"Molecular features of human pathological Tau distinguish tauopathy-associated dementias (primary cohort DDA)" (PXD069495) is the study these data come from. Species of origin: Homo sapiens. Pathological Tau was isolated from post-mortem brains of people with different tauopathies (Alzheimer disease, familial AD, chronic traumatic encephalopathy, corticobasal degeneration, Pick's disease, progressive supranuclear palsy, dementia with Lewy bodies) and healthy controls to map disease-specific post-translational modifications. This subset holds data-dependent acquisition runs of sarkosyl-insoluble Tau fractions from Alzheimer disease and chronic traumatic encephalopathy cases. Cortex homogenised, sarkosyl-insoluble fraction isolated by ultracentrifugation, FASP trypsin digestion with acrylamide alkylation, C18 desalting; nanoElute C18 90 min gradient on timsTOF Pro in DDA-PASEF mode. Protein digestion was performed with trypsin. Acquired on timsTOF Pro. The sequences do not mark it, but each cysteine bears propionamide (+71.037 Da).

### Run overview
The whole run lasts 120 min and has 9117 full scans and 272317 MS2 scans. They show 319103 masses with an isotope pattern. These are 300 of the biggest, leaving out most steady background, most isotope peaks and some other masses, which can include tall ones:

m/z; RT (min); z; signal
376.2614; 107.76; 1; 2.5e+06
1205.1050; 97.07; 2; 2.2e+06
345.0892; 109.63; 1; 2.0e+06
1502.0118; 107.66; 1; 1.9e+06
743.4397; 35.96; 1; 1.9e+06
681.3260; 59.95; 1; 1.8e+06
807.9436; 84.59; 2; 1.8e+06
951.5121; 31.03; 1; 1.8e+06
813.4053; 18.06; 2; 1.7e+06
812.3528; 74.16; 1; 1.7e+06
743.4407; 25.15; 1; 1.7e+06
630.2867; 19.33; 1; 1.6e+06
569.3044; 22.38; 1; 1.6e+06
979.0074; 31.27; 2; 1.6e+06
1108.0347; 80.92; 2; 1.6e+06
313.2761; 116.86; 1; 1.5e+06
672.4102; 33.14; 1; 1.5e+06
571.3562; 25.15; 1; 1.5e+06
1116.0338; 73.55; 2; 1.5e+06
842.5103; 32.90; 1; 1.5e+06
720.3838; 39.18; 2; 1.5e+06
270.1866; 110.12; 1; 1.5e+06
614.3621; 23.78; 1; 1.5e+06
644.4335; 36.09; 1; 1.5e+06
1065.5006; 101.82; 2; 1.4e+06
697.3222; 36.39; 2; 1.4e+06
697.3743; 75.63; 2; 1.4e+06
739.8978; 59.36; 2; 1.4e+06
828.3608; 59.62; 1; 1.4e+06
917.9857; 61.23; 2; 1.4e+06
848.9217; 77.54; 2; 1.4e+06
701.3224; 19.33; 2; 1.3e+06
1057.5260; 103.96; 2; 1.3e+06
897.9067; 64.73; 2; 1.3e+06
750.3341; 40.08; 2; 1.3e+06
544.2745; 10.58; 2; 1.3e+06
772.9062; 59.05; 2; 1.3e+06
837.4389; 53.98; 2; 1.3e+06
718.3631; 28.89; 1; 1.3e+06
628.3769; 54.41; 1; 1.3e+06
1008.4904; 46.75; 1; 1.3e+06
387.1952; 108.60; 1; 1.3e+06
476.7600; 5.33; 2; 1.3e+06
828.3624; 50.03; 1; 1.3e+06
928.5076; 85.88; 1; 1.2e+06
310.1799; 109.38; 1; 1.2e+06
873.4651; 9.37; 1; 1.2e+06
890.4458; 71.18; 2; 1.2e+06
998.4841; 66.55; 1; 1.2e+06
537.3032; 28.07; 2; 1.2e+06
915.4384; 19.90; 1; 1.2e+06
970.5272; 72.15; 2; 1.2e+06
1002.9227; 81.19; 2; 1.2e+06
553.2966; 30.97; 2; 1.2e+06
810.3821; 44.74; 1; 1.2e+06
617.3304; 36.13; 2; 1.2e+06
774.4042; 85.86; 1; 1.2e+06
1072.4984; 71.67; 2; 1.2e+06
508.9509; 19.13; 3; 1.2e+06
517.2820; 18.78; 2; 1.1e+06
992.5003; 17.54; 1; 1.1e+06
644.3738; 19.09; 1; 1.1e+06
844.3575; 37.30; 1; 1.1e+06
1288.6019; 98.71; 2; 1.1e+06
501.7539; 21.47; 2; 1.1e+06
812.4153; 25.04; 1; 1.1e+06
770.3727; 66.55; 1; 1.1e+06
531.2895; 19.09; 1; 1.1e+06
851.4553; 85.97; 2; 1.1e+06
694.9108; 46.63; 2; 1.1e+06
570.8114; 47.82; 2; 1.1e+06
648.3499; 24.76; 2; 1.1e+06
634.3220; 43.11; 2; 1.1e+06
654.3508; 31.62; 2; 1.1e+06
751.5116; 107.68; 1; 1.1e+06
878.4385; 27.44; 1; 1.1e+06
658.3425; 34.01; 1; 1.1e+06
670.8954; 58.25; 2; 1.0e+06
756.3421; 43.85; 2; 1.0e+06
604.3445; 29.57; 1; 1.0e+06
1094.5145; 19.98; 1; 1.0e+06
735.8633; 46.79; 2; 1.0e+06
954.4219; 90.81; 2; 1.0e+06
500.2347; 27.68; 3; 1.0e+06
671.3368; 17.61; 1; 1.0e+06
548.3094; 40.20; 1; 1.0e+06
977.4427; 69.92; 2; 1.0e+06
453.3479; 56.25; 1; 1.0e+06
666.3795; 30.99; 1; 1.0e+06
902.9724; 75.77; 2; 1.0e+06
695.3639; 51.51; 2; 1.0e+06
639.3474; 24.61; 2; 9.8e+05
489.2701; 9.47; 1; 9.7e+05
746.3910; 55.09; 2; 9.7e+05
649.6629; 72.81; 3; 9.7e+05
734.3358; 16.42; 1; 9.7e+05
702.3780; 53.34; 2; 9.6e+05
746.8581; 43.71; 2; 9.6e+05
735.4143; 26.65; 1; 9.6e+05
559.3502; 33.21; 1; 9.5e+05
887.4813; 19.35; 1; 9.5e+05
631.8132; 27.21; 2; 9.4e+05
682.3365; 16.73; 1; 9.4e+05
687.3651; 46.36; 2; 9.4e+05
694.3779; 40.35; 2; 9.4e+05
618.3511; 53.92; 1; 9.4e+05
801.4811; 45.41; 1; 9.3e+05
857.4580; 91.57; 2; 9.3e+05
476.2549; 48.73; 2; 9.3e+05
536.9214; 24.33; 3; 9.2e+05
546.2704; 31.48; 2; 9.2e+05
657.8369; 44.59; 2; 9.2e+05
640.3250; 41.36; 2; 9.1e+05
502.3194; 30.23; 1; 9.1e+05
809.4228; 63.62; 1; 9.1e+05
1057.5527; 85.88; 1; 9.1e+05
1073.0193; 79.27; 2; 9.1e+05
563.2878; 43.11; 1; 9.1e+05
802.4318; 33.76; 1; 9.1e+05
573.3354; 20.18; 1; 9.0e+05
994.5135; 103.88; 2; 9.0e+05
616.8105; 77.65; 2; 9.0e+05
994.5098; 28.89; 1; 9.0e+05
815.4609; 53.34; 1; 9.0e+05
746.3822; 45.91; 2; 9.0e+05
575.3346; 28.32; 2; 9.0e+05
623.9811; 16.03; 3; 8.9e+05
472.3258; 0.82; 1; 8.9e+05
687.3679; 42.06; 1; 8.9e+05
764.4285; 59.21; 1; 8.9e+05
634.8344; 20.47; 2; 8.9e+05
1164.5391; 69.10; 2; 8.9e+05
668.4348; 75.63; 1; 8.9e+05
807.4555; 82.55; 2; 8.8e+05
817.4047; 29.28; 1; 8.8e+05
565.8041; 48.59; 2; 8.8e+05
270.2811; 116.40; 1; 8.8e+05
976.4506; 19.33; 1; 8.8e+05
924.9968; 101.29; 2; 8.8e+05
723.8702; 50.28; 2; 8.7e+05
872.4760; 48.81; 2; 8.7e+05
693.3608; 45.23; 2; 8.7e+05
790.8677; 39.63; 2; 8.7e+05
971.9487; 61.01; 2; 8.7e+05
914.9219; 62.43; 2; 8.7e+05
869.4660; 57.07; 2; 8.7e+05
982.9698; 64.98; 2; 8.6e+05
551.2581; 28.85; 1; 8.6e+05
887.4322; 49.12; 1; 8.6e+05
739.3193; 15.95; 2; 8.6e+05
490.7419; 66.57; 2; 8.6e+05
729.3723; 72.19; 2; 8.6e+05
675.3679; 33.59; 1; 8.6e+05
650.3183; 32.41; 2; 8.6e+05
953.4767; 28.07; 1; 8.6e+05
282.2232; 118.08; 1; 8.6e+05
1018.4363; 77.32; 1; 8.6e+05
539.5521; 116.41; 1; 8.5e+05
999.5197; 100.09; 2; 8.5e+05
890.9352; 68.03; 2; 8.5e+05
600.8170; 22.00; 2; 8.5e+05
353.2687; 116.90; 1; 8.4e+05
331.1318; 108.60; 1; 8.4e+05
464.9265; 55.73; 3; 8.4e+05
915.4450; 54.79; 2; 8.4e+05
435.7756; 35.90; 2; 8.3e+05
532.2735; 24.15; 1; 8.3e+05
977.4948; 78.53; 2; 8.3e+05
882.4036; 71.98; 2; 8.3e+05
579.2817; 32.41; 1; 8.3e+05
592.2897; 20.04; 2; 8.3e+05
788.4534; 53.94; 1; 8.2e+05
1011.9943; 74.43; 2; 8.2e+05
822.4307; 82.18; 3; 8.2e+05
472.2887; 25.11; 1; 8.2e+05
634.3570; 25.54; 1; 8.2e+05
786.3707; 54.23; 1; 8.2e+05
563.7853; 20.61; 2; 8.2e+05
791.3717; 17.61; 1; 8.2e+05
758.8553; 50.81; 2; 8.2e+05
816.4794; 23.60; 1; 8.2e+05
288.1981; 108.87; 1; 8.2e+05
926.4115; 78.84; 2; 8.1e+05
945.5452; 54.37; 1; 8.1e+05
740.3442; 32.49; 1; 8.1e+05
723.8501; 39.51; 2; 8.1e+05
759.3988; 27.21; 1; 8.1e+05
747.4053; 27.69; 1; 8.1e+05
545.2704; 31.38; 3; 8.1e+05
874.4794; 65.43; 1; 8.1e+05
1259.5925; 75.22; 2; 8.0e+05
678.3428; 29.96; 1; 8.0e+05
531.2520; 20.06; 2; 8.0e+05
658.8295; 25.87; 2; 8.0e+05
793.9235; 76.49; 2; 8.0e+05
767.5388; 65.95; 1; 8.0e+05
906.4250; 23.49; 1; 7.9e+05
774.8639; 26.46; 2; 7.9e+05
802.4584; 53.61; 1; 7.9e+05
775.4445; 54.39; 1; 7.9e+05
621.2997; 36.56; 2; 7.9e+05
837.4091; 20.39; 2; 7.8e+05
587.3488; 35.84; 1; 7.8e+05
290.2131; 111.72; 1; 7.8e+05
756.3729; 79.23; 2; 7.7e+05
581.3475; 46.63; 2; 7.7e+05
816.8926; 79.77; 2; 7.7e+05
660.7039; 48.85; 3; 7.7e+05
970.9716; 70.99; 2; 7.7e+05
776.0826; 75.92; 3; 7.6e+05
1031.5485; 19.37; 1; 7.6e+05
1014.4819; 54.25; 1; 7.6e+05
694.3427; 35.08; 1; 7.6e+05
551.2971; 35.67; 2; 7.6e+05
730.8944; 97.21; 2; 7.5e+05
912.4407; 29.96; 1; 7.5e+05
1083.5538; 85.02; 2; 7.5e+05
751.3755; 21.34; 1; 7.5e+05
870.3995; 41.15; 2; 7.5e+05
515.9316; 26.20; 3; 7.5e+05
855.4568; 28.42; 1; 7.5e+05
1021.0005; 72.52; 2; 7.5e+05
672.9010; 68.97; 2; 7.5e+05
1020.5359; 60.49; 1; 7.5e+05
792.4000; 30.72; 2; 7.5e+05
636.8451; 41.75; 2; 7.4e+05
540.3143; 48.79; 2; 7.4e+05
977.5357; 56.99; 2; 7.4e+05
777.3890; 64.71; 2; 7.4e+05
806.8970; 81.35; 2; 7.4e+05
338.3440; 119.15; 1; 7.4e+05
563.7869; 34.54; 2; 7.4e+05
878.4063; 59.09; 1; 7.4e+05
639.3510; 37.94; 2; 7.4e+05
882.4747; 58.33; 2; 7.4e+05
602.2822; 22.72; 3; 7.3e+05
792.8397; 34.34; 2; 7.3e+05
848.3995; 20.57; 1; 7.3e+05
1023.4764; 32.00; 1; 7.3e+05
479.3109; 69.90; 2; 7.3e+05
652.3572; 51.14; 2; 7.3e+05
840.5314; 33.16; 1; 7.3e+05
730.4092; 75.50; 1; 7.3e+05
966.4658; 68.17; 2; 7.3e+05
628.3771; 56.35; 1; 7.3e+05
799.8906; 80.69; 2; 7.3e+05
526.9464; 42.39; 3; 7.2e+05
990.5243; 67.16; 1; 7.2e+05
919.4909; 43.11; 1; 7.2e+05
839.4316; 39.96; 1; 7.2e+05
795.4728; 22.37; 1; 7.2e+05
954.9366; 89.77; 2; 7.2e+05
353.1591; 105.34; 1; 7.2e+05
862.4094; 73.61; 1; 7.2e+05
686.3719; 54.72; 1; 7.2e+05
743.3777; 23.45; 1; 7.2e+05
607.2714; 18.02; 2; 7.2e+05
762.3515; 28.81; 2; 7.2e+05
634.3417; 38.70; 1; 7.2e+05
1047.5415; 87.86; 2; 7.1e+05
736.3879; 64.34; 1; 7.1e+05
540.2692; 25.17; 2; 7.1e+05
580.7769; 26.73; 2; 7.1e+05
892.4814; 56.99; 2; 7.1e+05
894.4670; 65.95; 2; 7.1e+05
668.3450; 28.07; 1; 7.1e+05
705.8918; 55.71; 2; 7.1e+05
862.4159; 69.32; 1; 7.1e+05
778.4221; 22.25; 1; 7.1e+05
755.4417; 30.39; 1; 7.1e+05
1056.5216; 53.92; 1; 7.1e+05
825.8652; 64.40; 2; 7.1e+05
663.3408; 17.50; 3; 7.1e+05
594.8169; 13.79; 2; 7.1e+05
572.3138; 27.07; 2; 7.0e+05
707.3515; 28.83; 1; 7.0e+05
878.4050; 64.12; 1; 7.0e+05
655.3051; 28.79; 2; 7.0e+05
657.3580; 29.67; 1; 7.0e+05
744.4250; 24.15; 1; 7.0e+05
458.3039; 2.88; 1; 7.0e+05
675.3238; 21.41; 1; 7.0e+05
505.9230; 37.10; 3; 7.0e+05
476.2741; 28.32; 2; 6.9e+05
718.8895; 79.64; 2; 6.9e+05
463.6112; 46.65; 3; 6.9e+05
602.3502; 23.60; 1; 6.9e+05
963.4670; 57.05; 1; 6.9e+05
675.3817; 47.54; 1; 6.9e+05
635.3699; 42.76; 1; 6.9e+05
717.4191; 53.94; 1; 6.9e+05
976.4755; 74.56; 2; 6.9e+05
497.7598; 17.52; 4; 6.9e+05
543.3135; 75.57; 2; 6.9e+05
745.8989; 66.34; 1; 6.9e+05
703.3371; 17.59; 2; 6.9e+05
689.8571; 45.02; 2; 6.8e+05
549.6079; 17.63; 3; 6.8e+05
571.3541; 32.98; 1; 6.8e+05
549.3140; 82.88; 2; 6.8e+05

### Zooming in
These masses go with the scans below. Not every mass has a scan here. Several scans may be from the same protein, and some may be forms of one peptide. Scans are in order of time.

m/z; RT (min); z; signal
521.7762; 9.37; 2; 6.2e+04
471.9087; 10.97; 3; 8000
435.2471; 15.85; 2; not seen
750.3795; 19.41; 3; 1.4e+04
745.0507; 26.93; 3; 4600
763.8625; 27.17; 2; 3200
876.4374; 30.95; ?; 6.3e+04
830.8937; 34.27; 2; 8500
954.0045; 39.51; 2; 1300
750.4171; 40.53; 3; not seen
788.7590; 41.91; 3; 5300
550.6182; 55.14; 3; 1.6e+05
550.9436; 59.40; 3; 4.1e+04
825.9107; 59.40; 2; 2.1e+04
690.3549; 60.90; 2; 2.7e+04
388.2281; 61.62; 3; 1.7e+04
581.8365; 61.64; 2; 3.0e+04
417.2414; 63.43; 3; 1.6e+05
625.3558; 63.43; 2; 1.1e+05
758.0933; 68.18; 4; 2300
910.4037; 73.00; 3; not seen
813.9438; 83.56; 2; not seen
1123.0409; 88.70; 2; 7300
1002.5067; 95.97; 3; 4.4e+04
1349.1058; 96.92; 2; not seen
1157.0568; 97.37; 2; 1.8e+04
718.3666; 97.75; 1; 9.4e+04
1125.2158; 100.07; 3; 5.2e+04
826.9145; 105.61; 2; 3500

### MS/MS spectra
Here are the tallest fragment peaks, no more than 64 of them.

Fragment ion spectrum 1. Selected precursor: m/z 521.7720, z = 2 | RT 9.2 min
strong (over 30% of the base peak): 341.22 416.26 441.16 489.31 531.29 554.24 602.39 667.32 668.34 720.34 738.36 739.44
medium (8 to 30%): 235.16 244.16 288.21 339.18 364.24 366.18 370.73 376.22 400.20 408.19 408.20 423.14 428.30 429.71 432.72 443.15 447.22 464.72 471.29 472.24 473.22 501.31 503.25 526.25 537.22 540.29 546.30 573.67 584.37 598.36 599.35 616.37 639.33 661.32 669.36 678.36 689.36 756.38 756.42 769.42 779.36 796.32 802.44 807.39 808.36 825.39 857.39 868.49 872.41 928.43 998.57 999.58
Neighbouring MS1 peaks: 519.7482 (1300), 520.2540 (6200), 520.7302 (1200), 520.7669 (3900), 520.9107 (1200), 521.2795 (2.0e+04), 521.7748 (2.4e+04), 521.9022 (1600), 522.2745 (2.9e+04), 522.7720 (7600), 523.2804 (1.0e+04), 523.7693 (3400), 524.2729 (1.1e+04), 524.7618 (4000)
Marked peaks:
y4: 376.22
y5: 489.31
y6: 602.39
y7: 739.44
y8: 868.49
b3: 441.16
b4: 554.24
b5: 667.32
b6: 738.36
b7: 825.39
y5-H2O: 471.29
y6-H2O: 584.37
b3-H2O: 423.14
b7-H2O: 807.39
a4: 526.25
int(HLL): 364.24
Peptide candidates:
1. CEHLLASAK, probability 0.99

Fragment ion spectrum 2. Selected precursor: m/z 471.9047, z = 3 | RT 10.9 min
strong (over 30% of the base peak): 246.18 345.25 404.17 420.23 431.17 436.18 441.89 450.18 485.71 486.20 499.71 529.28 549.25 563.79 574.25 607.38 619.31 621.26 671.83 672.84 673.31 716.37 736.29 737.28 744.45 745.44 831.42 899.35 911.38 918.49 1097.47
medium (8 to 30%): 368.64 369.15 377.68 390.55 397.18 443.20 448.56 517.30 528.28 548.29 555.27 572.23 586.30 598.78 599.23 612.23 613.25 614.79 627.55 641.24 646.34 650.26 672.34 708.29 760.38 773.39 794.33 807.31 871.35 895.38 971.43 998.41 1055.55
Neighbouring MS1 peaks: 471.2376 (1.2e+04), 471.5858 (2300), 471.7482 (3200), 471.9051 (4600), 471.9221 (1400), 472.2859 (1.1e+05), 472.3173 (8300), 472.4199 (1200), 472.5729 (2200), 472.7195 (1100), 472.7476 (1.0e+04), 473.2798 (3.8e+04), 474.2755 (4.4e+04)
Marked peaks:
y2: 246.18
y3: 345.25
y5: 607.38
y6: 744.45
y7: 918.49
y8: 1055.55
y8++: 528.28
y9++: 563.79
y11++: 671.83
b7: 807.31
b7++: 404.17
y10-H2O++: 619.31
int(CHYV): 574.25
int(HCHY): 612.23
Peptide candidates:
1. ASEAHCHYVVVK, probability 0.99

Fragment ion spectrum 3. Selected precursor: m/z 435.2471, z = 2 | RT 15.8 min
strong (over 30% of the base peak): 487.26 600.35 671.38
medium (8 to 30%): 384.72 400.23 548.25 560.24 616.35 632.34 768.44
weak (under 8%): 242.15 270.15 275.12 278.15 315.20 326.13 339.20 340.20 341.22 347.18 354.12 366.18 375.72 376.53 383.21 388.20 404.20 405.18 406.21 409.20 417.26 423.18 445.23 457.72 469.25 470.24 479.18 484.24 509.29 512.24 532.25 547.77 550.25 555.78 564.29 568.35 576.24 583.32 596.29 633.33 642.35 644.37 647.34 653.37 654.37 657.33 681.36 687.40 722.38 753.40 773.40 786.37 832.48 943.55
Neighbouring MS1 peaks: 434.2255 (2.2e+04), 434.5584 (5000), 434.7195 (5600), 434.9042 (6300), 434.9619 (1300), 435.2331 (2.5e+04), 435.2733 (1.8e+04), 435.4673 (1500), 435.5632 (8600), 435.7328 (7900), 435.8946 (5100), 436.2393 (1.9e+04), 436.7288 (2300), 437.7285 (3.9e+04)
Marked peaks:
y3: 400.23
y4: 487.26
y5: 600.35
y6: 671.38
y7: 768.44
y7++: 384.72
b3: 270.15
y3-NH3: 383.21
y4-H2O: 469.25
y4-NH3: 470.24
y5-NH3: 583.32
y6-H2O: 653.37
y6-NH3: 654.37
y7-H2O++: 375.72
a3: 242.15
Peptide candidates:
1. TPALSPQR, probability 0.99

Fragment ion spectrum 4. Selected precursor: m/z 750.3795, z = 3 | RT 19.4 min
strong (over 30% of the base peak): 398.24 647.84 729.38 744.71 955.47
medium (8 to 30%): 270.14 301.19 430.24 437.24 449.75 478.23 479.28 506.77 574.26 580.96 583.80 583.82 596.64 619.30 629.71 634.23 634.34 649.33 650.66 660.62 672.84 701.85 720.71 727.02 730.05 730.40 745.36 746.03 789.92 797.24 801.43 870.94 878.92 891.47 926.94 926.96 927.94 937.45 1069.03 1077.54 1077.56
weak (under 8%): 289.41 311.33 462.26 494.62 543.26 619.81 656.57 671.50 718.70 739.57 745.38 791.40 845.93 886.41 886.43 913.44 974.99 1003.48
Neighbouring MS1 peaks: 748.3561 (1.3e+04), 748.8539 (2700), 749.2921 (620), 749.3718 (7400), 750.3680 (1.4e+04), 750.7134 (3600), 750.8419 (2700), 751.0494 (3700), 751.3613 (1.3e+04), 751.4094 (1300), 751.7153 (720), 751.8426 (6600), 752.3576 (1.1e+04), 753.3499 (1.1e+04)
Marked peaks:
y3: 301.19
y4: 398.24
y9: 955.47
y9++: 478.23
y12++: 619.30
b4: 479.28
b8++: 449.75
b10++: 506.77
b12++: 583.80
b13++: 647.84
b19++: 974.99
y9-CH4SO: 891.47
precursor-NH3+++: 744.71
Peptide candidates:
1. PPQRPPPQGGPGQPQGM(ox)QPPGK, probability 0.85
2. PPQRPPPQGGPGQP(ox)QGMQPPGK, probability 0.05
The doubt is over which residue is modified.

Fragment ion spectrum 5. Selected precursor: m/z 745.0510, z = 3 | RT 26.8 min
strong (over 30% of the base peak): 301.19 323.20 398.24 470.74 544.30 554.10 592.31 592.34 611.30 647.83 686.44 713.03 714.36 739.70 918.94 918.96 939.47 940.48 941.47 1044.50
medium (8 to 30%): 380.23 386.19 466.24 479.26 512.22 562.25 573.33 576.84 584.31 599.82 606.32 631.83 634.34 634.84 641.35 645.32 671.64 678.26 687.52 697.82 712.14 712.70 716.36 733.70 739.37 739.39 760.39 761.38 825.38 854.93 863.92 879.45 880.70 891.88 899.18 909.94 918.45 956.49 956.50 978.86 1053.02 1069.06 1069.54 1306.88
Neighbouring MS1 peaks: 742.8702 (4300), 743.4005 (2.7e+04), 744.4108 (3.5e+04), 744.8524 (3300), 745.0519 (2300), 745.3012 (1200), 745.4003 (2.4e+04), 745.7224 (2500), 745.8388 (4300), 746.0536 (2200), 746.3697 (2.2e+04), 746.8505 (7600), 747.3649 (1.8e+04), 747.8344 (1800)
Relative to scan 4, this peptide measures about 15.99 Da lighter. The peaks in common include scan 4's b13++ and y4. Moved by the same mass, divided by the ion's charge: that scan's y9 to 939.47, y12++ to 611.30.
Marked peaks:
y4: 398.24
y7: 714.36
y9: 939.47
y12++: 611.30
b13++: 647.83
b15++: 760.39
b18++: 918.45
y4-H2O: 380.23
y8-NH3: 825.38
b18-NH3++: 909.94
precursor-NH3+++: 739.37
b18++ iso1: 918.94
y9 iso1: 940.48
Peptide candidates:
1. PPQRPPPQGGPGQPQGMQPPGK, probability 0.90

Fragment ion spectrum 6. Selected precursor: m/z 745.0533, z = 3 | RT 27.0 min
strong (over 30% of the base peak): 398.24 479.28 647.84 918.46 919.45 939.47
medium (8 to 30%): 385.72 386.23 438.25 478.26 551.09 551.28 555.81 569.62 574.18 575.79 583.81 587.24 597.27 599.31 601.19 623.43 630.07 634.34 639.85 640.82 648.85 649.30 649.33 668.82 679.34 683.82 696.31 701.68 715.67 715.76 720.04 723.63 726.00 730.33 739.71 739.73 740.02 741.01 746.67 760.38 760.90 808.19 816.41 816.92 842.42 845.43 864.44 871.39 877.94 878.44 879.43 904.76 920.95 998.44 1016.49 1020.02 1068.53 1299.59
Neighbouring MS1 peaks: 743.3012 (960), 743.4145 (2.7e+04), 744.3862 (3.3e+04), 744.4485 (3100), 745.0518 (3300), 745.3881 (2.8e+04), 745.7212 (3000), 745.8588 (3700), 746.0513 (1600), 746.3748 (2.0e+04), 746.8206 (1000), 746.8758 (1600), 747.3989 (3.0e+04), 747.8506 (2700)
The same precursor as scan 5 and at about the same time. Shared peaks include scan 5's b13++, b15++, b18++, y4 and y9.
Marked peaks:
y4: 398.24
y8: 842.42
y9: 939.47
y18++: 877.94
y20++: 1020.02
y21++: 1068.53
b4: 479.28
b7++: 385.72
b9++: 478.26
b12++: 583.81
b13++: 647.84
b15++: 760.38
b18++: 918.46
b17-H2O++: 845.43
y18++ iso1: 878.44
Peptide candidates:
1. PPQRPPPQGGPGQPQGMQPPGK, probability 0.90

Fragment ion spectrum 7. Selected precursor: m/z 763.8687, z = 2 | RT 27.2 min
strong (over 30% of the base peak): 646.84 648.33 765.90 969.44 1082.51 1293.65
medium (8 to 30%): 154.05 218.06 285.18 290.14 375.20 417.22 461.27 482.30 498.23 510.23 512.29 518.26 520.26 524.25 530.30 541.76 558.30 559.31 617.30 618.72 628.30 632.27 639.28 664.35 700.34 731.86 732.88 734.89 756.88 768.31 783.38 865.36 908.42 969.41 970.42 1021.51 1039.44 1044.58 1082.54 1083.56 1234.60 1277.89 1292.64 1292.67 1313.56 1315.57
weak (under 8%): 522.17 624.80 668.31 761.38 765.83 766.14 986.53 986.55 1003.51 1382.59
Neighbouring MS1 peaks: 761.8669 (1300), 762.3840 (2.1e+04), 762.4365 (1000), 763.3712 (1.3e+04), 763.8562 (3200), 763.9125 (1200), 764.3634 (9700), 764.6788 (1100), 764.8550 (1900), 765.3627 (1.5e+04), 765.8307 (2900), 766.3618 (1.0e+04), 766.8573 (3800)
Marked peaks:
y2: 290.14
y4: 518.26
y6: 783.38
y8: 969.44
y9: 1082.51
y9++: 541.76
y11: 1292.67
y11++: 646.84
b5: 558.30
y5-H2O: 628.30
a5: 530.30
Peptide candidates:
1. SM(ox)PLIGEHQVEDR, probability 0.99

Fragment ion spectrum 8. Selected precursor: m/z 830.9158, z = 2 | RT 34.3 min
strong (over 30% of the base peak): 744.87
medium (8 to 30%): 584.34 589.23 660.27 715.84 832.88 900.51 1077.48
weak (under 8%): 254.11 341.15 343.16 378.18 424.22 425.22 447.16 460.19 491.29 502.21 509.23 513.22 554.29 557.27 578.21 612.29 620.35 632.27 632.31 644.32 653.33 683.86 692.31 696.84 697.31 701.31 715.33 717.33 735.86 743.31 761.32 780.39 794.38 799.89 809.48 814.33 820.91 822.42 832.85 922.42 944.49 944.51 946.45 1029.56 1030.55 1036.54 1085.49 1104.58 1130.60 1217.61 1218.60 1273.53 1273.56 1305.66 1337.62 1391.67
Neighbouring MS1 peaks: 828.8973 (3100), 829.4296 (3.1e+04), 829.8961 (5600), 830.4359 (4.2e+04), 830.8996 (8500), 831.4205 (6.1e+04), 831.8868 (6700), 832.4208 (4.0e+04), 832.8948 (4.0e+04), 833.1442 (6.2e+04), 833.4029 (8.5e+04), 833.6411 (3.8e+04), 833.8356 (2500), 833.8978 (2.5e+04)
Marked peaks:
y5: 491.29
y9: 900.51
y10: 1029.56
y11: 1130.60
y14++: 744.87
y15++: 780.39
b6: 632.27
b7: 761.32
y12-NH3++: 644.32
y14-H2O++: 735.86
b5-H2O: 513.22
b7-H2O: 743.31
b8-H2O: 814.33
int(PSCTE): 589.23
int(PSCTEA): 660.27
Peptide candidates:
1. TAPSCTEAPLQGSVTK, probability 0.90

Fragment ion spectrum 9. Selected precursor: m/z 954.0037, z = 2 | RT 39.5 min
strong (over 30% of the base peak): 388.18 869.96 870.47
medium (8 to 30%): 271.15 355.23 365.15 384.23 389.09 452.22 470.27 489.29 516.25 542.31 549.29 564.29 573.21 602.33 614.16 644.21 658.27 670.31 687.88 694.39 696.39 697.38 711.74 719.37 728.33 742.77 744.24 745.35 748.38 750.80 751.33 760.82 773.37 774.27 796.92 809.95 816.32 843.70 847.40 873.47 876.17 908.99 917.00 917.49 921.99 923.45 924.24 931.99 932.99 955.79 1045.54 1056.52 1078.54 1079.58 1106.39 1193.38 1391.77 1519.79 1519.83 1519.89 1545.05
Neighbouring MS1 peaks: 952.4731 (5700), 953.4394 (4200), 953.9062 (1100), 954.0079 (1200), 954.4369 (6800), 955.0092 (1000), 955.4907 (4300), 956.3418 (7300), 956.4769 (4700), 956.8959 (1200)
Marked peaks:
y4: 388.18
y5: 516.25
y7: 745.35
y10: 1056.52
y13++: 719.37
b5: 470.27
b13: 1391.77
b13++: 696.39
b14: 1519.83
y7-NH3: 728.33
b13-NH3++: 687.88
Peptide candidates:
1. TPALSPQRPLTTQQPQSG, probability 0.65
2. something unlisted, probability 0.35

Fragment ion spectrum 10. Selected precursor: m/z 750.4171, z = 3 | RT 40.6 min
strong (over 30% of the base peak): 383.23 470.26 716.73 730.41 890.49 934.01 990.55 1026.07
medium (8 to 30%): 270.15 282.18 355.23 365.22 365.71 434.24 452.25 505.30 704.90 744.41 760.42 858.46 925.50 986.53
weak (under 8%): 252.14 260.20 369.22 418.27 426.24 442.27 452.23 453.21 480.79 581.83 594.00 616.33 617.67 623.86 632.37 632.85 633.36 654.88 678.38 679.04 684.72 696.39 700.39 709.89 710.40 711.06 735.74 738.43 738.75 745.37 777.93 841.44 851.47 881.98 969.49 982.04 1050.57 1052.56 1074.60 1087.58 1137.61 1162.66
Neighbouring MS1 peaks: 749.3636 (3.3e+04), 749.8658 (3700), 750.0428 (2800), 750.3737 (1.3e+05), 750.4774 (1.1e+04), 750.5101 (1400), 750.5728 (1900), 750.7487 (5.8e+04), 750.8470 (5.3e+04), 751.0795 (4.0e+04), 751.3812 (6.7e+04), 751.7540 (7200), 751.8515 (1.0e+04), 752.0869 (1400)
Marked peaks:
y4: 418.27
y5: 505.30
y6: 633.36
y7: 730.41
y7++: 365.71
y8: 858.46
y9: 986.53
y10: 1087.58
y14++: 777.93
y16++: 890.49
y17++: 934.01
y18++: 990.55
y19++: 1026.07
y20++: 1074.60
y20+++: 716.73
b3: 270.15
b4: 383.23
b5: 470.26
b8: 851.47
b8++: 426.24
b11: 1162.66
b11++: 581.83
b13++: 696.39
b14++: 760.42
y6-NH3: 616.33
y8-NH3: 841.44
y9-NH3: 969.49
y16-NH3++: 881.98
y17-NH3++: 925.50
y18-NH3++: 982.04
b4-H2O: 365.22
b5-H2O: 452.25
a4: 355.23
a5: 442.27
precursor-H2O+++: 744.41
int(PAL): 282.18
int(PALS): 369.22
Peptide candidates:
1. TPALSPQRPLTTQQPQSGTLK, probability 0.99

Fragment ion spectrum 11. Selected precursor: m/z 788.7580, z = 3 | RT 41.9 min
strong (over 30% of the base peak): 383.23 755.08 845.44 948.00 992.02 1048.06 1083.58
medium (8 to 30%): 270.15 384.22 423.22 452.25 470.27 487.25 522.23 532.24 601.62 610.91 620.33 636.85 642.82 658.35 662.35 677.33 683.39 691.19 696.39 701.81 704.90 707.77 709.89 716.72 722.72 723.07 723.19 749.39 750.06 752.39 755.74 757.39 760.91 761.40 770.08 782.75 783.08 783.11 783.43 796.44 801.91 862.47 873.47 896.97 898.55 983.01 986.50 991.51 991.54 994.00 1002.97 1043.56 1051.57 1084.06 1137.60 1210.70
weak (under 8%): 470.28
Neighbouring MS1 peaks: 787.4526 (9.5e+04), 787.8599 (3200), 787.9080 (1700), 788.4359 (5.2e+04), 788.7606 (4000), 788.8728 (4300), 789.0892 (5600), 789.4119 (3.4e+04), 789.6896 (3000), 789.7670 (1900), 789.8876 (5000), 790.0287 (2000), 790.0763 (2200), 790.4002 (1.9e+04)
Against scan 10, this peptide measures about 115.02 Da heavier. Shared peaks include scan 10's b3, b4, b5 and b13++. Shifted by that mass, divided by the ion's charge: that scan's y5 to 620.33 (y6 here), y7 to 845.44 (y8 here), y7++ to 423.22 (y8++ here), y16++ to 948.00 (y17++ here), y18++ to 1048.06 (y19++ here).
Marked peaks:
y6: 620.33
y8: 845.44
y8++: 423.22
y9++: 487.25
y14++: 757.39
y17++: 948.00
y19++: 1048.06
y20++: 1083.58
y20+++: 722.72
y21+++: 755.08
b3: 270.15
b4: 383.23
b5: 470.27
b13++: 696.39
y18-NH3++: 983.01
b5-H2O: 452.25
b20-NH3++: 1043.56
precursor-H2O+++: 782.75
precursor-NH3+++: 783.08
Peptide candidates:
1. TPALSPQRPLTTQQPQSGTLKD, probability 0.90

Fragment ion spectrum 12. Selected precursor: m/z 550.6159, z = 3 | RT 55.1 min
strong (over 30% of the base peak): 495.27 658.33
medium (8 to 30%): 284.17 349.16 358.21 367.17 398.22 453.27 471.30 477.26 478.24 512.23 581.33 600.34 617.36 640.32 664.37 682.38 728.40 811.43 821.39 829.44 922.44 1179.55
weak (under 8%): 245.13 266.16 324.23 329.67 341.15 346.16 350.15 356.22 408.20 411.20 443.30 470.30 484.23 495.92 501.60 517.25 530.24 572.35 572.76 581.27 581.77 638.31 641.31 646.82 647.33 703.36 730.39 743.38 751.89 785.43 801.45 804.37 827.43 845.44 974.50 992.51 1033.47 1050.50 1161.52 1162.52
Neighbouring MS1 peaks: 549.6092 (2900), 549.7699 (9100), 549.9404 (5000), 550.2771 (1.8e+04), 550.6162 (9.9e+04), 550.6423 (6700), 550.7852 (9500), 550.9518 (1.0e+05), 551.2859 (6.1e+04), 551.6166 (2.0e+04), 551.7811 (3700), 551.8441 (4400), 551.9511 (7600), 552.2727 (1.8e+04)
Marked peaks:
y2: 284.17
y3: 398.22
y4: 495.27
y5: 658.33
y5++: 329.67
y6: 821.39
y6++: 411.20
y7: 922.44
y8: 1050.50
y9: 1179.55
y10++: 646.82
y11++: 703.36
y12++: 751.89
y12+++: 501.60
b2: 245.13
b3: 358.21
b4: 471.30
b5: 600.34
b6: 728.40
b7: 829.44
b8: 992.51
y2-H2O: 266.16
y4-H2O: 477.26
y4-NH3: 478.24
y5-NH3: 641.31
y6-NH3: 804.37
y8-NH3: 1033.47
y8-NH3++: 517.25
y9-H2O: 1161.52
y9-NH3: 1162.52
y9-H2O++: 581.27
y9-NH3++: 581.77
y10-NH3++: 638.31
y12-NH3++: 743.38
b7-H2O: 811.43
b8-H2O: 974.50
a4: 443.30
a5: 572.35
a7: 801.45
int(PLI): 324.23
int(PNH): 349.16
int(LIE): 356.22
int(PLIE): 453.27
int(YPNH): 512.23
int(PLIEQ): 581.33
int(PLIEQT): 682.38
Peptide candidates:
1. FPLIEQTYYPNHK, probability 0.99

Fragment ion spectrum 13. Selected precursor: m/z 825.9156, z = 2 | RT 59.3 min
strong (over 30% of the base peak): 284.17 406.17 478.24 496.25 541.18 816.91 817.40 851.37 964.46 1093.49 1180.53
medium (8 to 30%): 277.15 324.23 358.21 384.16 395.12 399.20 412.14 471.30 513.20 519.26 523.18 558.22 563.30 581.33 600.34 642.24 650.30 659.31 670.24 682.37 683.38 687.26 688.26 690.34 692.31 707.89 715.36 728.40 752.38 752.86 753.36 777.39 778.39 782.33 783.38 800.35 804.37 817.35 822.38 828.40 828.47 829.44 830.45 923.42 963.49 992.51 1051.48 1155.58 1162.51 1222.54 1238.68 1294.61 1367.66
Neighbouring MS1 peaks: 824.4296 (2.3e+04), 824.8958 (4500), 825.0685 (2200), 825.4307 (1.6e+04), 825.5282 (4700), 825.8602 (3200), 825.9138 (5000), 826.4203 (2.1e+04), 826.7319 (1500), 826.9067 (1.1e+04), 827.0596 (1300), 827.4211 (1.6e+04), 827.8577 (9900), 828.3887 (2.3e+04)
Compared with scan 12, this peptide measures about 0.99 Da heavier. Shared peaks include that scan's b3, b4, b5, b6, b7, b8 and y2. Moved by the same mass: scan 12's y3 to 399.20, y4 to 496.25, y5 to 659.31, y6 to 822.38, y7 to 923.42.
Marked peaks:
y2: 284.17
y3: 399.20
y4: 496.25
y5: 659.31
y6: 822.38
y7: 923.42
y8: 1051.48
y9: 1180.53
y12++: 752.38
b3: 358.21
b4: 471.30
b5: 600.34
b6: 728.40
b7: 829.44
b8: 992.51
b9: 1155.58
b11: 1367.66
b12++: 752.86
y4-H2O: 478.24
y9-H2O: 1162.51
precursor-H2O++: 816.91
precursor-NH3++: 817.40
int(PLI): 324.23
int(PLIEQ): 581.33
b12++ iso1: 753.36
Peptide candidates:
1. FPLIEQTYYPN(deam)HK, probability 0.99

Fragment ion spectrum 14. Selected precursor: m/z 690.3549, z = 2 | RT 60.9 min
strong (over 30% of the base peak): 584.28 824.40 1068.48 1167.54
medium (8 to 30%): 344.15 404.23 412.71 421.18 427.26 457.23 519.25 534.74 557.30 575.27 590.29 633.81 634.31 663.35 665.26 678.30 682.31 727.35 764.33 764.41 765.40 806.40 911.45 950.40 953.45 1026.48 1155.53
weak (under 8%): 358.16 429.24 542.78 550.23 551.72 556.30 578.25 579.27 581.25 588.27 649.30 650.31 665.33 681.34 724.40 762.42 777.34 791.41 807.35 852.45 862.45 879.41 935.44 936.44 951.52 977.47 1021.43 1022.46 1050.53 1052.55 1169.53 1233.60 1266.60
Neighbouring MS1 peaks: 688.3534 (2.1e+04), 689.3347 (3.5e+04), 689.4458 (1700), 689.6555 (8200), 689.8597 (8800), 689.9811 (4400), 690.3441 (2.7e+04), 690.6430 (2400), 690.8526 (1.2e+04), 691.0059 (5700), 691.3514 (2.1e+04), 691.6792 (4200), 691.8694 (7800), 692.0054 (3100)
Marked peaks:
y3: 404.23
y4: 519.25
y5: 590.29
y6: 727.35
y7: 824.40
y7++: 412.71
y8: 953.45
y9: 1068.48
y9++: 534.74
y10: 1167.54
y10++: 584.28
y11: 1266.60
y11++: 633.81
b4: 427.26
b5: 556.30
b11: 1233.60
y7-H2O: 806.40
y8-H2O: 935.44
y8-NH3: 936.44
y10-H2O++: 575.27
precursor-H2O++: 681.34
int(VDE): 344.15
int(PHADWA): 678.30
y11++ iso1: 634.31
Peptide candidates:
1. LVVDEPHADWAK, probability 0.99

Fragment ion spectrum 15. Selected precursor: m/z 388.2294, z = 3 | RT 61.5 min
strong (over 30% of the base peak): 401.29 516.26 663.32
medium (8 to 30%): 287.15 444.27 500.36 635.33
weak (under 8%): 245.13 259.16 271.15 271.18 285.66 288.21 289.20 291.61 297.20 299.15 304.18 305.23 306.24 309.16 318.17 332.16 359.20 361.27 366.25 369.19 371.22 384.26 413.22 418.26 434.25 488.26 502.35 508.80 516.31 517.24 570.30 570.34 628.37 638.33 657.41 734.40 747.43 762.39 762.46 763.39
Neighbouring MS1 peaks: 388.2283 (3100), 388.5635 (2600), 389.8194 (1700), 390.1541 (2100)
Marked peaks:
y2: 288.21
y3: 401.29
y4: 500.36
y6: 762.46
b2: 304.18
b4: 516.26
b5: 663.32
b5++: 332.16
b6: 762.39
y2-NH3: 271.18
y3-NH3: 384.26
b2-NH3: 287.15
a4: 488.26
a5: 635.33
a6: 734.40
int(RPD): 369.19
Peptide candidates:
1. FRPDFVLIR, probability 0.99

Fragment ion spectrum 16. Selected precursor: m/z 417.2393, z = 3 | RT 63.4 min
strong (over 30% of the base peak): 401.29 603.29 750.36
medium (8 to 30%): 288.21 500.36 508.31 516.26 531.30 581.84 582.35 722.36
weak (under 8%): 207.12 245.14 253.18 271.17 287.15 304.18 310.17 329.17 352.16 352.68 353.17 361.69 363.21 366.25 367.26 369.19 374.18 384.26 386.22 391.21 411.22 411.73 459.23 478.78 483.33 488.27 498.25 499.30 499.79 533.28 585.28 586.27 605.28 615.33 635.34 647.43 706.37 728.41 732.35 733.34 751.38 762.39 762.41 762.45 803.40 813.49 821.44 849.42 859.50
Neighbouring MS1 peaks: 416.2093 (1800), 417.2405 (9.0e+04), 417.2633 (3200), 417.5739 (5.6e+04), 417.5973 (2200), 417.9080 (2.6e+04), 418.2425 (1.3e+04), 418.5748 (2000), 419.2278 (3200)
Relative to scan 15, this peptide measures about 87.03 Da heavier. Recurring here: scan 15's y2, y3, y4 and y6. Moved by the same mass: scan 15's b2 to 391.21 (b3 here), b4 to 603.29 (b5 here), b5 to 750.36 (b6 here), b6 to 849.42 (b7 here).
Marked peaks:
y2: 288.21
y3: 401.29
y4: 500.36
y5: 647.43
y6: 762.45
y7: 859.50
y8++: 508.31
y9++: 581.84
b3: 391.21
b4: 488.27
b5: 603.29
b6: 750.36
b7: 849.42
y2-NH3: 271.17
y3-NH3: 384.26
y4-NH3: 483.33
y8-H2O++: 499.30
y8-NH3++: 499.79
b3-NH3: 374.18
b5-H2O: 585.28
b5-NH3: 586.27
b6-H2O: 732.35
b6-NH3: 733.34
a2: 207.12
a3: 363.21
a6: 722.36
int(FR): 304.18
int(RPD): 369.19
int(PDFV): 459.23
int(FRPD): 516.26
y9++ iso1: 582.35
Peptide candidates:
1. SFRPDFVLIR, probability 0.99

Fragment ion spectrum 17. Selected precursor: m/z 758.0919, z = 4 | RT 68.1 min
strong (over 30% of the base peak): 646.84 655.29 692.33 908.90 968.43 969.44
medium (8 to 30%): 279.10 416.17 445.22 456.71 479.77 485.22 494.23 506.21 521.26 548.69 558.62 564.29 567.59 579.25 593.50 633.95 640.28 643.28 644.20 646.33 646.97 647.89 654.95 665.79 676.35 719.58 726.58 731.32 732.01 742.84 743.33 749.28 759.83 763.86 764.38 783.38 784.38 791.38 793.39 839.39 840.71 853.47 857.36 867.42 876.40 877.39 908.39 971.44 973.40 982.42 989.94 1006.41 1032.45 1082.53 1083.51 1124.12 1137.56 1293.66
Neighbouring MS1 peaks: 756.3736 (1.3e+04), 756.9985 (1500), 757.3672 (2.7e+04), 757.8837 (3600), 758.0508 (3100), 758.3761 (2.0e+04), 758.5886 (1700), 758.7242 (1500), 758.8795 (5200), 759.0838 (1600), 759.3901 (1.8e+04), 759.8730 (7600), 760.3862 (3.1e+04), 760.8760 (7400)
Relative to scan 7, this peptide measures about 1502.62 Da heavier. The peaks in common include that scan's y6, y8, y9 and y11++.
Marked peaks:
y5: 646.33
y6: 783.38
y7++: 456.71
y8: 969.44
y8++: 485.22
y9: 1082.53
y11++: 646.84
y13++: 763.86
y14+++: 567.59
y15++: 908.39
y16+++: 654.95
b4: 416.17
b5: 579.25
b6: 692.33
b7: 839.39
b8: 968.43
y15-CH4SO++: 876.40
y16-NH3++: 973.40
y16+++ iso1: 655.29
Peptide candidates:
1. DGKDYIFEVM(ox)DCSM(ox)PLIGEHQVEDR, probability 0.99

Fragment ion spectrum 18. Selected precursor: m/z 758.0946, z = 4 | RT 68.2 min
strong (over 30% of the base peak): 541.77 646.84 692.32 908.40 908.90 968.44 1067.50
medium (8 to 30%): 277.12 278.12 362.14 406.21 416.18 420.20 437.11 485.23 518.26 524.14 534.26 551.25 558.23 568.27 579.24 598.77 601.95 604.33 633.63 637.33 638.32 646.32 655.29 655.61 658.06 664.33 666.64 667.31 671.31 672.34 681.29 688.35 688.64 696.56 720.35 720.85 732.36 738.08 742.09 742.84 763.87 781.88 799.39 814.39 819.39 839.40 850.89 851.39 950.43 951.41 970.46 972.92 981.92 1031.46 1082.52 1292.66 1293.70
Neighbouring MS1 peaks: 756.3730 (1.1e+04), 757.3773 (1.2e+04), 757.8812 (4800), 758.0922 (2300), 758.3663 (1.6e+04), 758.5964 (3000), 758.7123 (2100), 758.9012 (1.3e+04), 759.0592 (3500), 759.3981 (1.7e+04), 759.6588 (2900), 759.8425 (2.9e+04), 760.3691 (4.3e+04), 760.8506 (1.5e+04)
The same precursor as scan 17 and at about the same time. The peaks in common include scan 17's b7, b8, y5, y8++, y9, y11++, y13++ and y15++.
Marked peaks:
y4: 518.26
y5: 646.32
y8++: 485.23
y9: 1082.52
y9++: 541.77
y11: 1292.66
y11++: 646.84
y12++: 720.35
y13++: 763.87
y14++: 850.89
y15++: 908.40
y16++: 981.92
y17++: 1031.46
b4: 416.18
b5: 579.24
b6: 692.32
b7: 839.40
b7++: 420.20
b8: 968.44
b9: 1067.50
b9++: 534.26
y11-NH3++: 638.32
y12-CH4SO++: 688.35
y16-H2O++: 972.92
b8-H2O: 950.43
b8-NH3: 951.41
b10-H2O++: 598.77
a5: 551.25
a6: 664.33
precursor-CH4SO++++: 742.09
int(VM(ox)D): 362.14
int(M(ox)DC): 437.11
y12++ iso1: 720.85
y14++ iso1: 851.39
y15++ iso1: 908.90
Peptide candidates:
1. DGKDYIFEVM(ox)DCSM(ox)PLIGEHQVEDR, probability 0.99

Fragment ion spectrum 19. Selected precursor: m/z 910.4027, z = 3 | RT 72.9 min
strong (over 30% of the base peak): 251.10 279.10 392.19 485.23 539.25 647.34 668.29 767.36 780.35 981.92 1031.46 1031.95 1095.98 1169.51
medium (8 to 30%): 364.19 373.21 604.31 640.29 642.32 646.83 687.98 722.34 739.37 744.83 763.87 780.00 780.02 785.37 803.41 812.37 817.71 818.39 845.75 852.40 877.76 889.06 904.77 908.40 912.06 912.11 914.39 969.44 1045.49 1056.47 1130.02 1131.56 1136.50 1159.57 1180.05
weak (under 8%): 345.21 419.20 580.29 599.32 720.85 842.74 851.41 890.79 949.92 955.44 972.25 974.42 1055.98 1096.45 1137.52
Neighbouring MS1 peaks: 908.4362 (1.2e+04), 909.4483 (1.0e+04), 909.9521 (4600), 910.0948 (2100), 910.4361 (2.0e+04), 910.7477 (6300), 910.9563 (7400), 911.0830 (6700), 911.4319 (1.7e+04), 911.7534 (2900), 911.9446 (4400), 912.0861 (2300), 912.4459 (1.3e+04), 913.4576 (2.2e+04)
Against scan 17, this peptide measures about 300.15 Da lighter. Recurring here: scan 17's y8, y8++, y11++, y13++ and y15++. Moved by the same mass: that scan's b5 to 279.10 (b2 here), b6 to 392.19 (b3 here), b7 to 539.25 (b4 here), b8 to 668.29 (b5 here).
Marked peaks:
y8: 969.44
y8++: 485.23
y11++: 646.83
y13++: 763.87
y15++: 908.40
y16++: 981.92
y17++: 1031.46
y18++: 1095.98
y19++: 1169.51
y20+++: 817.71
b2: 279.10
b3: 392.19
b4: 539.25
b5: 668.29
b6: 767.36
b7: 914.39
y19-CH4SO++: 1137.52
a2: 251.10
a3: 364.19
a6: 739.37
precursor-CH4SO+++: 889.06
y11++ iso1: 647.34
y17++ iso1: 1031.95
Peptide candidates:
1. DYIFEVM(ox)DCSM(ox)PLIGEHQVEDR, probability 0.90

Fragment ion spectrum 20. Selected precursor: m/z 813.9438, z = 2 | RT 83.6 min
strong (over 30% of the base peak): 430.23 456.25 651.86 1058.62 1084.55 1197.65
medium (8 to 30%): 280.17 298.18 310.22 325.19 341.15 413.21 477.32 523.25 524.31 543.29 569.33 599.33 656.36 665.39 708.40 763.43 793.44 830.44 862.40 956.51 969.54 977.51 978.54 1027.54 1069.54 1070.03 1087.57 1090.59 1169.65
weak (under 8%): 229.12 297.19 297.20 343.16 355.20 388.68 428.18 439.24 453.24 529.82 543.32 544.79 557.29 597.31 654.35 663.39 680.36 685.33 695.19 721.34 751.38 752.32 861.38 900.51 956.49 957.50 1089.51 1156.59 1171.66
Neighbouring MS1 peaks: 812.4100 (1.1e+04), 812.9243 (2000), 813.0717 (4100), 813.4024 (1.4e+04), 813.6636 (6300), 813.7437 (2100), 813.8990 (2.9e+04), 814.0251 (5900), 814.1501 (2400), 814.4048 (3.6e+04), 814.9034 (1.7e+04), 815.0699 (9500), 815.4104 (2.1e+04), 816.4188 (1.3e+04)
Marked peaks:
y4: 430.23
y5: 543.32
b4: 477.32
b6: 665.39
b7: 793.44
b8: 956.51
b9: 1027.54
b10: 1084.55
b11: 1197.65
b11++: 599.33
y2-NH3: 229.12
y4-NH3: 413.21
y7-NH3: 654.35
a11: 1169.65
int(GLPS): 355.20
Peptide candidates:
1. HLIIGMQYAGLPSIN, probability 0.99

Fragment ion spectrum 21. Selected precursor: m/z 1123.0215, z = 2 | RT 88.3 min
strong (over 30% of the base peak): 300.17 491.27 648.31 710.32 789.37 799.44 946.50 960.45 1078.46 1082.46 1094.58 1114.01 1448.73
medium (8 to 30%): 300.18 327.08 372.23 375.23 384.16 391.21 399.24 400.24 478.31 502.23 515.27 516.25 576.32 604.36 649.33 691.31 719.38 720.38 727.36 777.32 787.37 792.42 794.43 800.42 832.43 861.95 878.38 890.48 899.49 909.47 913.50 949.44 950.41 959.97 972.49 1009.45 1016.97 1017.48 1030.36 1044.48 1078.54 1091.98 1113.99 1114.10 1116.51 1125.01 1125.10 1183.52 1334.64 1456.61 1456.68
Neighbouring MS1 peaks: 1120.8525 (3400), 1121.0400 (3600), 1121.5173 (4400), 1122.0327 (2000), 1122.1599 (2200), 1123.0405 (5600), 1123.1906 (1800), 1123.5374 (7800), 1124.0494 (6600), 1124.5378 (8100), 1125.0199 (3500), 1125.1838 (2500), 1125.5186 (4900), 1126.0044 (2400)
Marked peaks:
y4: 491.27
y5: 604.36
y6: 719.38
y9: 946.50
y13: 1456.68
b2: 300.17
b3: 399.24
b6: 789.37
precursor-H2O++: 1114.01
Peptide candidates:
1. LWVDTCSEM(ox)FGGLDICAVK, probability 0.90

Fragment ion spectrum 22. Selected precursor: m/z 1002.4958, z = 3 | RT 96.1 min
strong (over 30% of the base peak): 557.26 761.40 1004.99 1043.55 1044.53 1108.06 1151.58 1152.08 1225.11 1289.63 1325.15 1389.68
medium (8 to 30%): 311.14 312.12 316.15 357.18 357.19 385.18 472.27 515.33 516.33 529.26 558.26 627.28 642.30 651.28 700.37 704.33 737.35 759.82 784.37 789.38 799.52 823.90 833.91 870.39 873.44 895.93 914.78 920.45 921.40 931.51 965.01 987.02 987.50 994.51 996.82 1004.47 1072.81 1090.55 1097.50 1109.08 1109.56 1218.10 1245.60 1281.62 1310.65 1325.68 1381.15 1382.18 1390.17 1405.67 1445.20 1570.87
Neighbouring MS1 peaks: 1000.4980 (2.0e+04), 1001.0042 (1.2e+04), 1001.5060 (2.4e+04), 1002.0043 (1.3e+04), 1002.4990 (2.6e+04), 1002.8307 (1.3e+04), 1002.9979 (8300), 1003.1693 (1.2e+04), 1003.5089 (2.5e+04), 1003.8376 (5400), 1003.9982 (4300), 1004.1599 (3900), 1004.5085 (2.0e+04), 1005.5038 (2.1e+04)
Marked peaks:
y4: 515.33
y6: 761.40
y8: 931.51
y15++: 823.90
y16++: 873.44
y18++: 987.02
y19++: 1043.55
y20++: 1108.06
y21++: 1151.58
y22++: 1225.11
y23++: 1289.63
y24++: 1325.15
b3: 357.18
b5: 557.26
b6: 704.33
y26-NH3++: 1445.20
a5: 529.26
precursor-NH3+++: 996.82
y21++ iso1: 1152.08
Peptide candidates:
1. VEQAEFSELNLVAHADGTYAVDMQVLR, probability 0.90

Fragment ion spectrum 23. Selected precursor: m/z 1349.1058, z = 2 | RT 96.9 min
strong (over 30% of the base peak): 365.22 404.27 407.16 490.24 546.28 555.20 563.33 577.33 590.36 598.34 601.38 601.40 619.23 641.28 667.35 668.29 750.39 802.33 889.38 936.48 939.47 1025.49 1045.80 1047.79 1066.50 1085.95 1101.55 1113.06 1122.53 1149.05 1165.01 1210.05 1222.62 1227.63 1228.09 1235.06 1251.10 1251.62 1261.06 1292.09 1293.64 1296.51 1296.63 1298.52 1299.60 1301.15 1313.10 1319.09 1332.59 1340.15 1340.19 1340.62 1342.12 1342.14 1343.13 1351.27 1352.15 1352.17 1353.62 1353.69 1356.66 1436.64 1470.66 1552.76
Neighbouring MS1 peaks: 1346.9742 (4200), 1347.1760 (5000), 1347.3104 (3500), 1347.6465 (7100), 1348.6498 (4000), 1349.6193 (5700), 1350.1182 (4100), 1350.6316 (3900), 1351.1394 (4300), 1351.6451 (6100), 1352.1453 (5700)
Marked peaks:
y20++: 1210.05
b5: 668.29
Peptide candidates:
1. DYIFEVMDCSMPLIGEHQVEDR, probability 0.60
2. YSTDSSSSTSCYSPESSRGAAGGPRK at M+1, probability 0.10
3. something unlisted, probability 0.30
The evidence is split between these peptides.

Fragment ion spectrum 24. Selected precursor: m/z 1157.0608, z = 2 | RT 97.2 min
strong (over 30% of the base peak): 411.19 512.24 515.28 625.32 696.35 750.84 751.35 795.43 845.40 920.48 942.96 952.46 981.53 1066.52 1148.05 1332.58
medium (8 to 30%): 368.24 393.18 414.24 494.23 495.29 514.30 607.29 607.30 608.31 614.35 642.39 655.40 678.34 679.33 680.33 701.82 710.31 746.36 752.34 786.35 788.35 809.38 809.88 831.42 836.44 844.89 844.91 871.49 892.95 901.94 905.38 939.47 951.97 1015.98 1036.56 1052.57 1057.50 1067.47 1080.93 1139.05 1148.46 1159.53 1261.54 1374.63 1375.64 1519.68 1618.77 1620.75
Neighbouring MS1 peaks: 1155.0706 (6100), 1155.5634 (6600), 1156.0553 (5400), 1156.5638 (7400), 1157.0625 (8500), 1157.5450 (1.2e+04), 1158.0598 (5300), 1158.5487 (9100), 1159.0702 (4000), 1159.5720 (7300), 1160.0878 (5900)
Marked peaks:
y3: 411.19
y4: 512.24
y5: 625.32
y6: 696.35
y7: 795.43
y9: 981.53
y10: 1052.57
b7: 905.38
b9: 1148.46
b10: 1261.54
b11: 1332.58
b12++: 710.31
b14++: 809.38
b15++: 844.89
b17++: 951.97
b18++: 1015.98
b19++: 1066.52
y3-H2O: 393.18
y4-H2O: 494.23
y5-H2O: 607.30
y6-H2O: 678.34
y6-NH3: 679.33
b13-H2O++: 750.84
b17-H2O++: 942.96
b19-H2O++: 1057.50
precursor-H2O++: 1148.05
int(ALTQ): 414.24
b13-H2O++ iso1: 751.35
b15++ iso1: 845.40
b17++ iso1: 952.46
Peptide candidates:
1. VENHYDFQDIASVVALTQTY, probability 0.99

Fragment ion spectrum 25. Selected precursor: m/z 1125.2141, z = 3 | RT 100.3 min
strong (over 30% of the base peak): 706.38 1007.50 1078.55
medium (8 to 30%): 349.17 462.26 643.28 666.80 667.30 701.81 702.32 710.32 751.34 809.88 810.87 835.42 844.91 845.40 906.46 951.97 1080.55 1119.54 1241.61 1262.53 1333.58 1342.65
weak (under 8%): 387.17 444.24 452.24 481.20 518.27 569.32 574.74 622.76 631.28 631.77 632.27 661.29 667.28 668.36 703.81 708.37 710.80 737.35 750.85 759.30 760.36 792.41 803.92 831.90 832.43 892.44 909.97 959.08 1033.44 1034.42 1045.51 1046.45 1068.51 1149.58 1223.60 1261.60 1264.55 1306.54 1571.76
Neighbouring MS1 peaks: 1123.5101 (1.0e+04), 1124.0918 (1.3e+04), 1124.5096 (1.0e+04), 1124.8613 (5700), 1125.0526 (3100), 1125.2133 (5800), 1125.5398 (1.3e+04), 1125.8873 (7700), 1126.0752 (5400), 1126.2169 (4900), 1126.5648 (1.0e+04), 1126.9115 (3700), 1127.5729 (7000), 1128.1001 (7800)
Marked peaks:
y3: 349.17
y4: 462.26
y6: 706.38
y7: 835.42
y8: 906.46
y9: 1007.50
y10: 1078.55
y11: 1241.61
y12: 1342.65
y14: 1571.76
b4: 481.20
b6: 759.30
b8: 1034.42
b10: 1262.53
b10++: 631.77
b11: 1333.58
b11++: 667.28
b12++: 710.80
b14++: 809.88
b15++: 845.40
y4-H2O: 444.24
y11-H2O: 1223.60
b10-H2O++: 622.76
b12-H2O++: 701.81
b13-H2O++: 751.34
b23-NH3++: 1261.60
precursor-NH3+++: 1119.54
b10++ iso1: 632.27
Peptide candidates:
1. VEN(deam)HYDFQDIASVVALTQTYATAEPFIDSK, probability 0.85
2. something unlisted, probability 0.15

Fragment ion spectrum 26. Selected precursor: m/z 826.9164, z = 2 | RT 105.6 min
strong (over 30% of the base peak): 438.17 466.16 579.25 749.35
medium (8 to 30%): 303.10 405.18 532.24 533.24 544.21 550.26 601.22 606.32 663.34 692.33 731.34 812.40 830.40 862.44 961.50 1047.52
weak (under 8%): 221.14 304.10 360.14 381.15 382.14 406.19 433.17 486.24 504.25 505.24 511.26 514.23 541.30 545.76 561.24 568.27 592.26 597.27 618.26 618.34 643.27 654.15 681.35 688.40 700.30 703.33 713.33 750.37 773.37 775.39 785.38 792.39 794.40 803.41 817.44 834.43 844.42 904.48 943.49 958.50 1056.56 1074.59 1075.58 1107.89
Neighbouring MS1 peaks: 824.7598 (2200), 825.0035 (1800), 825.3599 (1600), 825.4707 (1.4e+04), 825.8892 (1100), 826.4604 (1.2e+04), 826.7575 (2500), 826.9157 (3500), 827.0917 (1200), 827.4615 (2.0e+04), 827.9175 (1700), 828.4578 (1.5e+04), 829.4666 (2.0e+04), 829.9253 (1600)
Marked peaks:
y4: 579.25
y5: 692.33
y7: 904.48
b7: 749.35
b8: 862.44
b9: 961.50
b10: 1074.59
y3-NH3: 433.17
y4-H2O: 561.24
y8-NH3: 958.50
b7-H2O: 731.34
b8-H2O: 844.42
b9-H2O: 943.49
Peptide candidates:
1. ELASYNAIVLEECK, probability 0.85
2. something unlisted, probability 0.15

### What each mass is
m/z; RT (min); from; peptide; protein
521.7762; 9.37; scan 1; CEHLLASAK; FKBP15
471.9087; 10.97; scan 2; ASEAHCHYVVVK; ACOX1
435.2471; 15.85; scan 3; TPALSPQR; SYN2
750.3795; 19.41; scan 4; PPQRPPPQGGPGQPQGM(ox)QPPGK (site uncertain); SYN2
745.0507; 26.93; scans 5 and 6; PPQRPPPQGGPGQPQGMQPPGK; SYN2
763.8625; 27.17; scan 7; SM(ox)PLIGEHQVEDR; SYN2
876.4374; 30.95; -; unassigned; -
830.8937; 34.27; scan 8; TAPSCTEAPLQGSVTK; MKRN1
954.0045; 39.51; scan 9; TPALSPQRPLTTQQPQSG (uncertain); SYN2, if the peptide is right
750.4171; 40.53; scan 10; TPALSPQRPLTTQQPQSGTLK; SYN2
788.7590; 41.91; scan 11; TPALSPQRPLTTQQPQSGTLKD; SYN2
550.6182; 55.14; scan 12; FPLIEQTYYPNHK; SYN2
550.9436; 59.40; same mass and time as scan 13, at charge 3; FPLIEQTYYPN(deam)HK; SYN2
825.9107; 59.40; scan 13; FPLIEQTYYPN(deam)HK; SYN2
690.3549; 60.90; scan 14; LVVDEPHADWAK; SYN2
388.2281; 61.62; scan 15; FRPDFVLIR; SYN2
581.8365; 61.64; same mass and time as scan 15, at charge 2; FRPDFVLIR; SYN2
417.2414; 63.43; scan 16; SFRPDFVLIR; SYN2
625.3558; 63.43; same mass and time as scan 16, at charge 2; SFRPDFVLIR; SYN2
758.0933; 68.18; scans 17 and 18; DGKDYIFEVM(ox)DCSM(ox)PLIGEHQVEDR; SYN2
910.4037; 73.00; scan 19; DYIFEVM(ox)DCSM(ox)PLIGEHQVEDR; SYN2
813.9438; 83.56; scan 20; HLIIGMQYAGLPSIN; SYN2
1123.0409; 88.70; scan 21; LWVDTCSEM(ox)FGGLDICAVK; SYN2
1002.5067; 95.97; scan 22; VEQAEFSELNLVAHADGTYAVDMQVLR; SYN2
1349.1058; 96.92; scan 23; DYIFEVMDCSMPLIGEHQVEDR (uncertain); SYN2, if the peptide is right
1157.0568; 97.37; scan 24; VENHYDFQDIASVVALTQTY; SYN2
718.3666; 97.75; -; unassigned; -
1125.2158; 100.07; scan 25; VEN(deam)HYDFQDIASVVALTQTYATAEPFIDSK; SYN2
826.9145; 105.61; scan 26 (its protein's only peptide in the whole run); ELASYNAIVLEECK; CDY2A (rests on one peptide)

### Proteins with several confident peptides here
- Scans 3, 4, 5, 6, 7, 10, 11, 12, 13, 14, 15, 16, 17, 18, 19, 20, 21, 22, 24 and 25: 16 peptides of Synapsin-2 (SYN2, Q92777). These scans cover residues 117-128, 143-169, 177-186, 200-214, 244-256, 282-311, 355-373, 379-403, 421-442 and 449-470 of its 582 residues. Scans 9 and 23 may belong here too.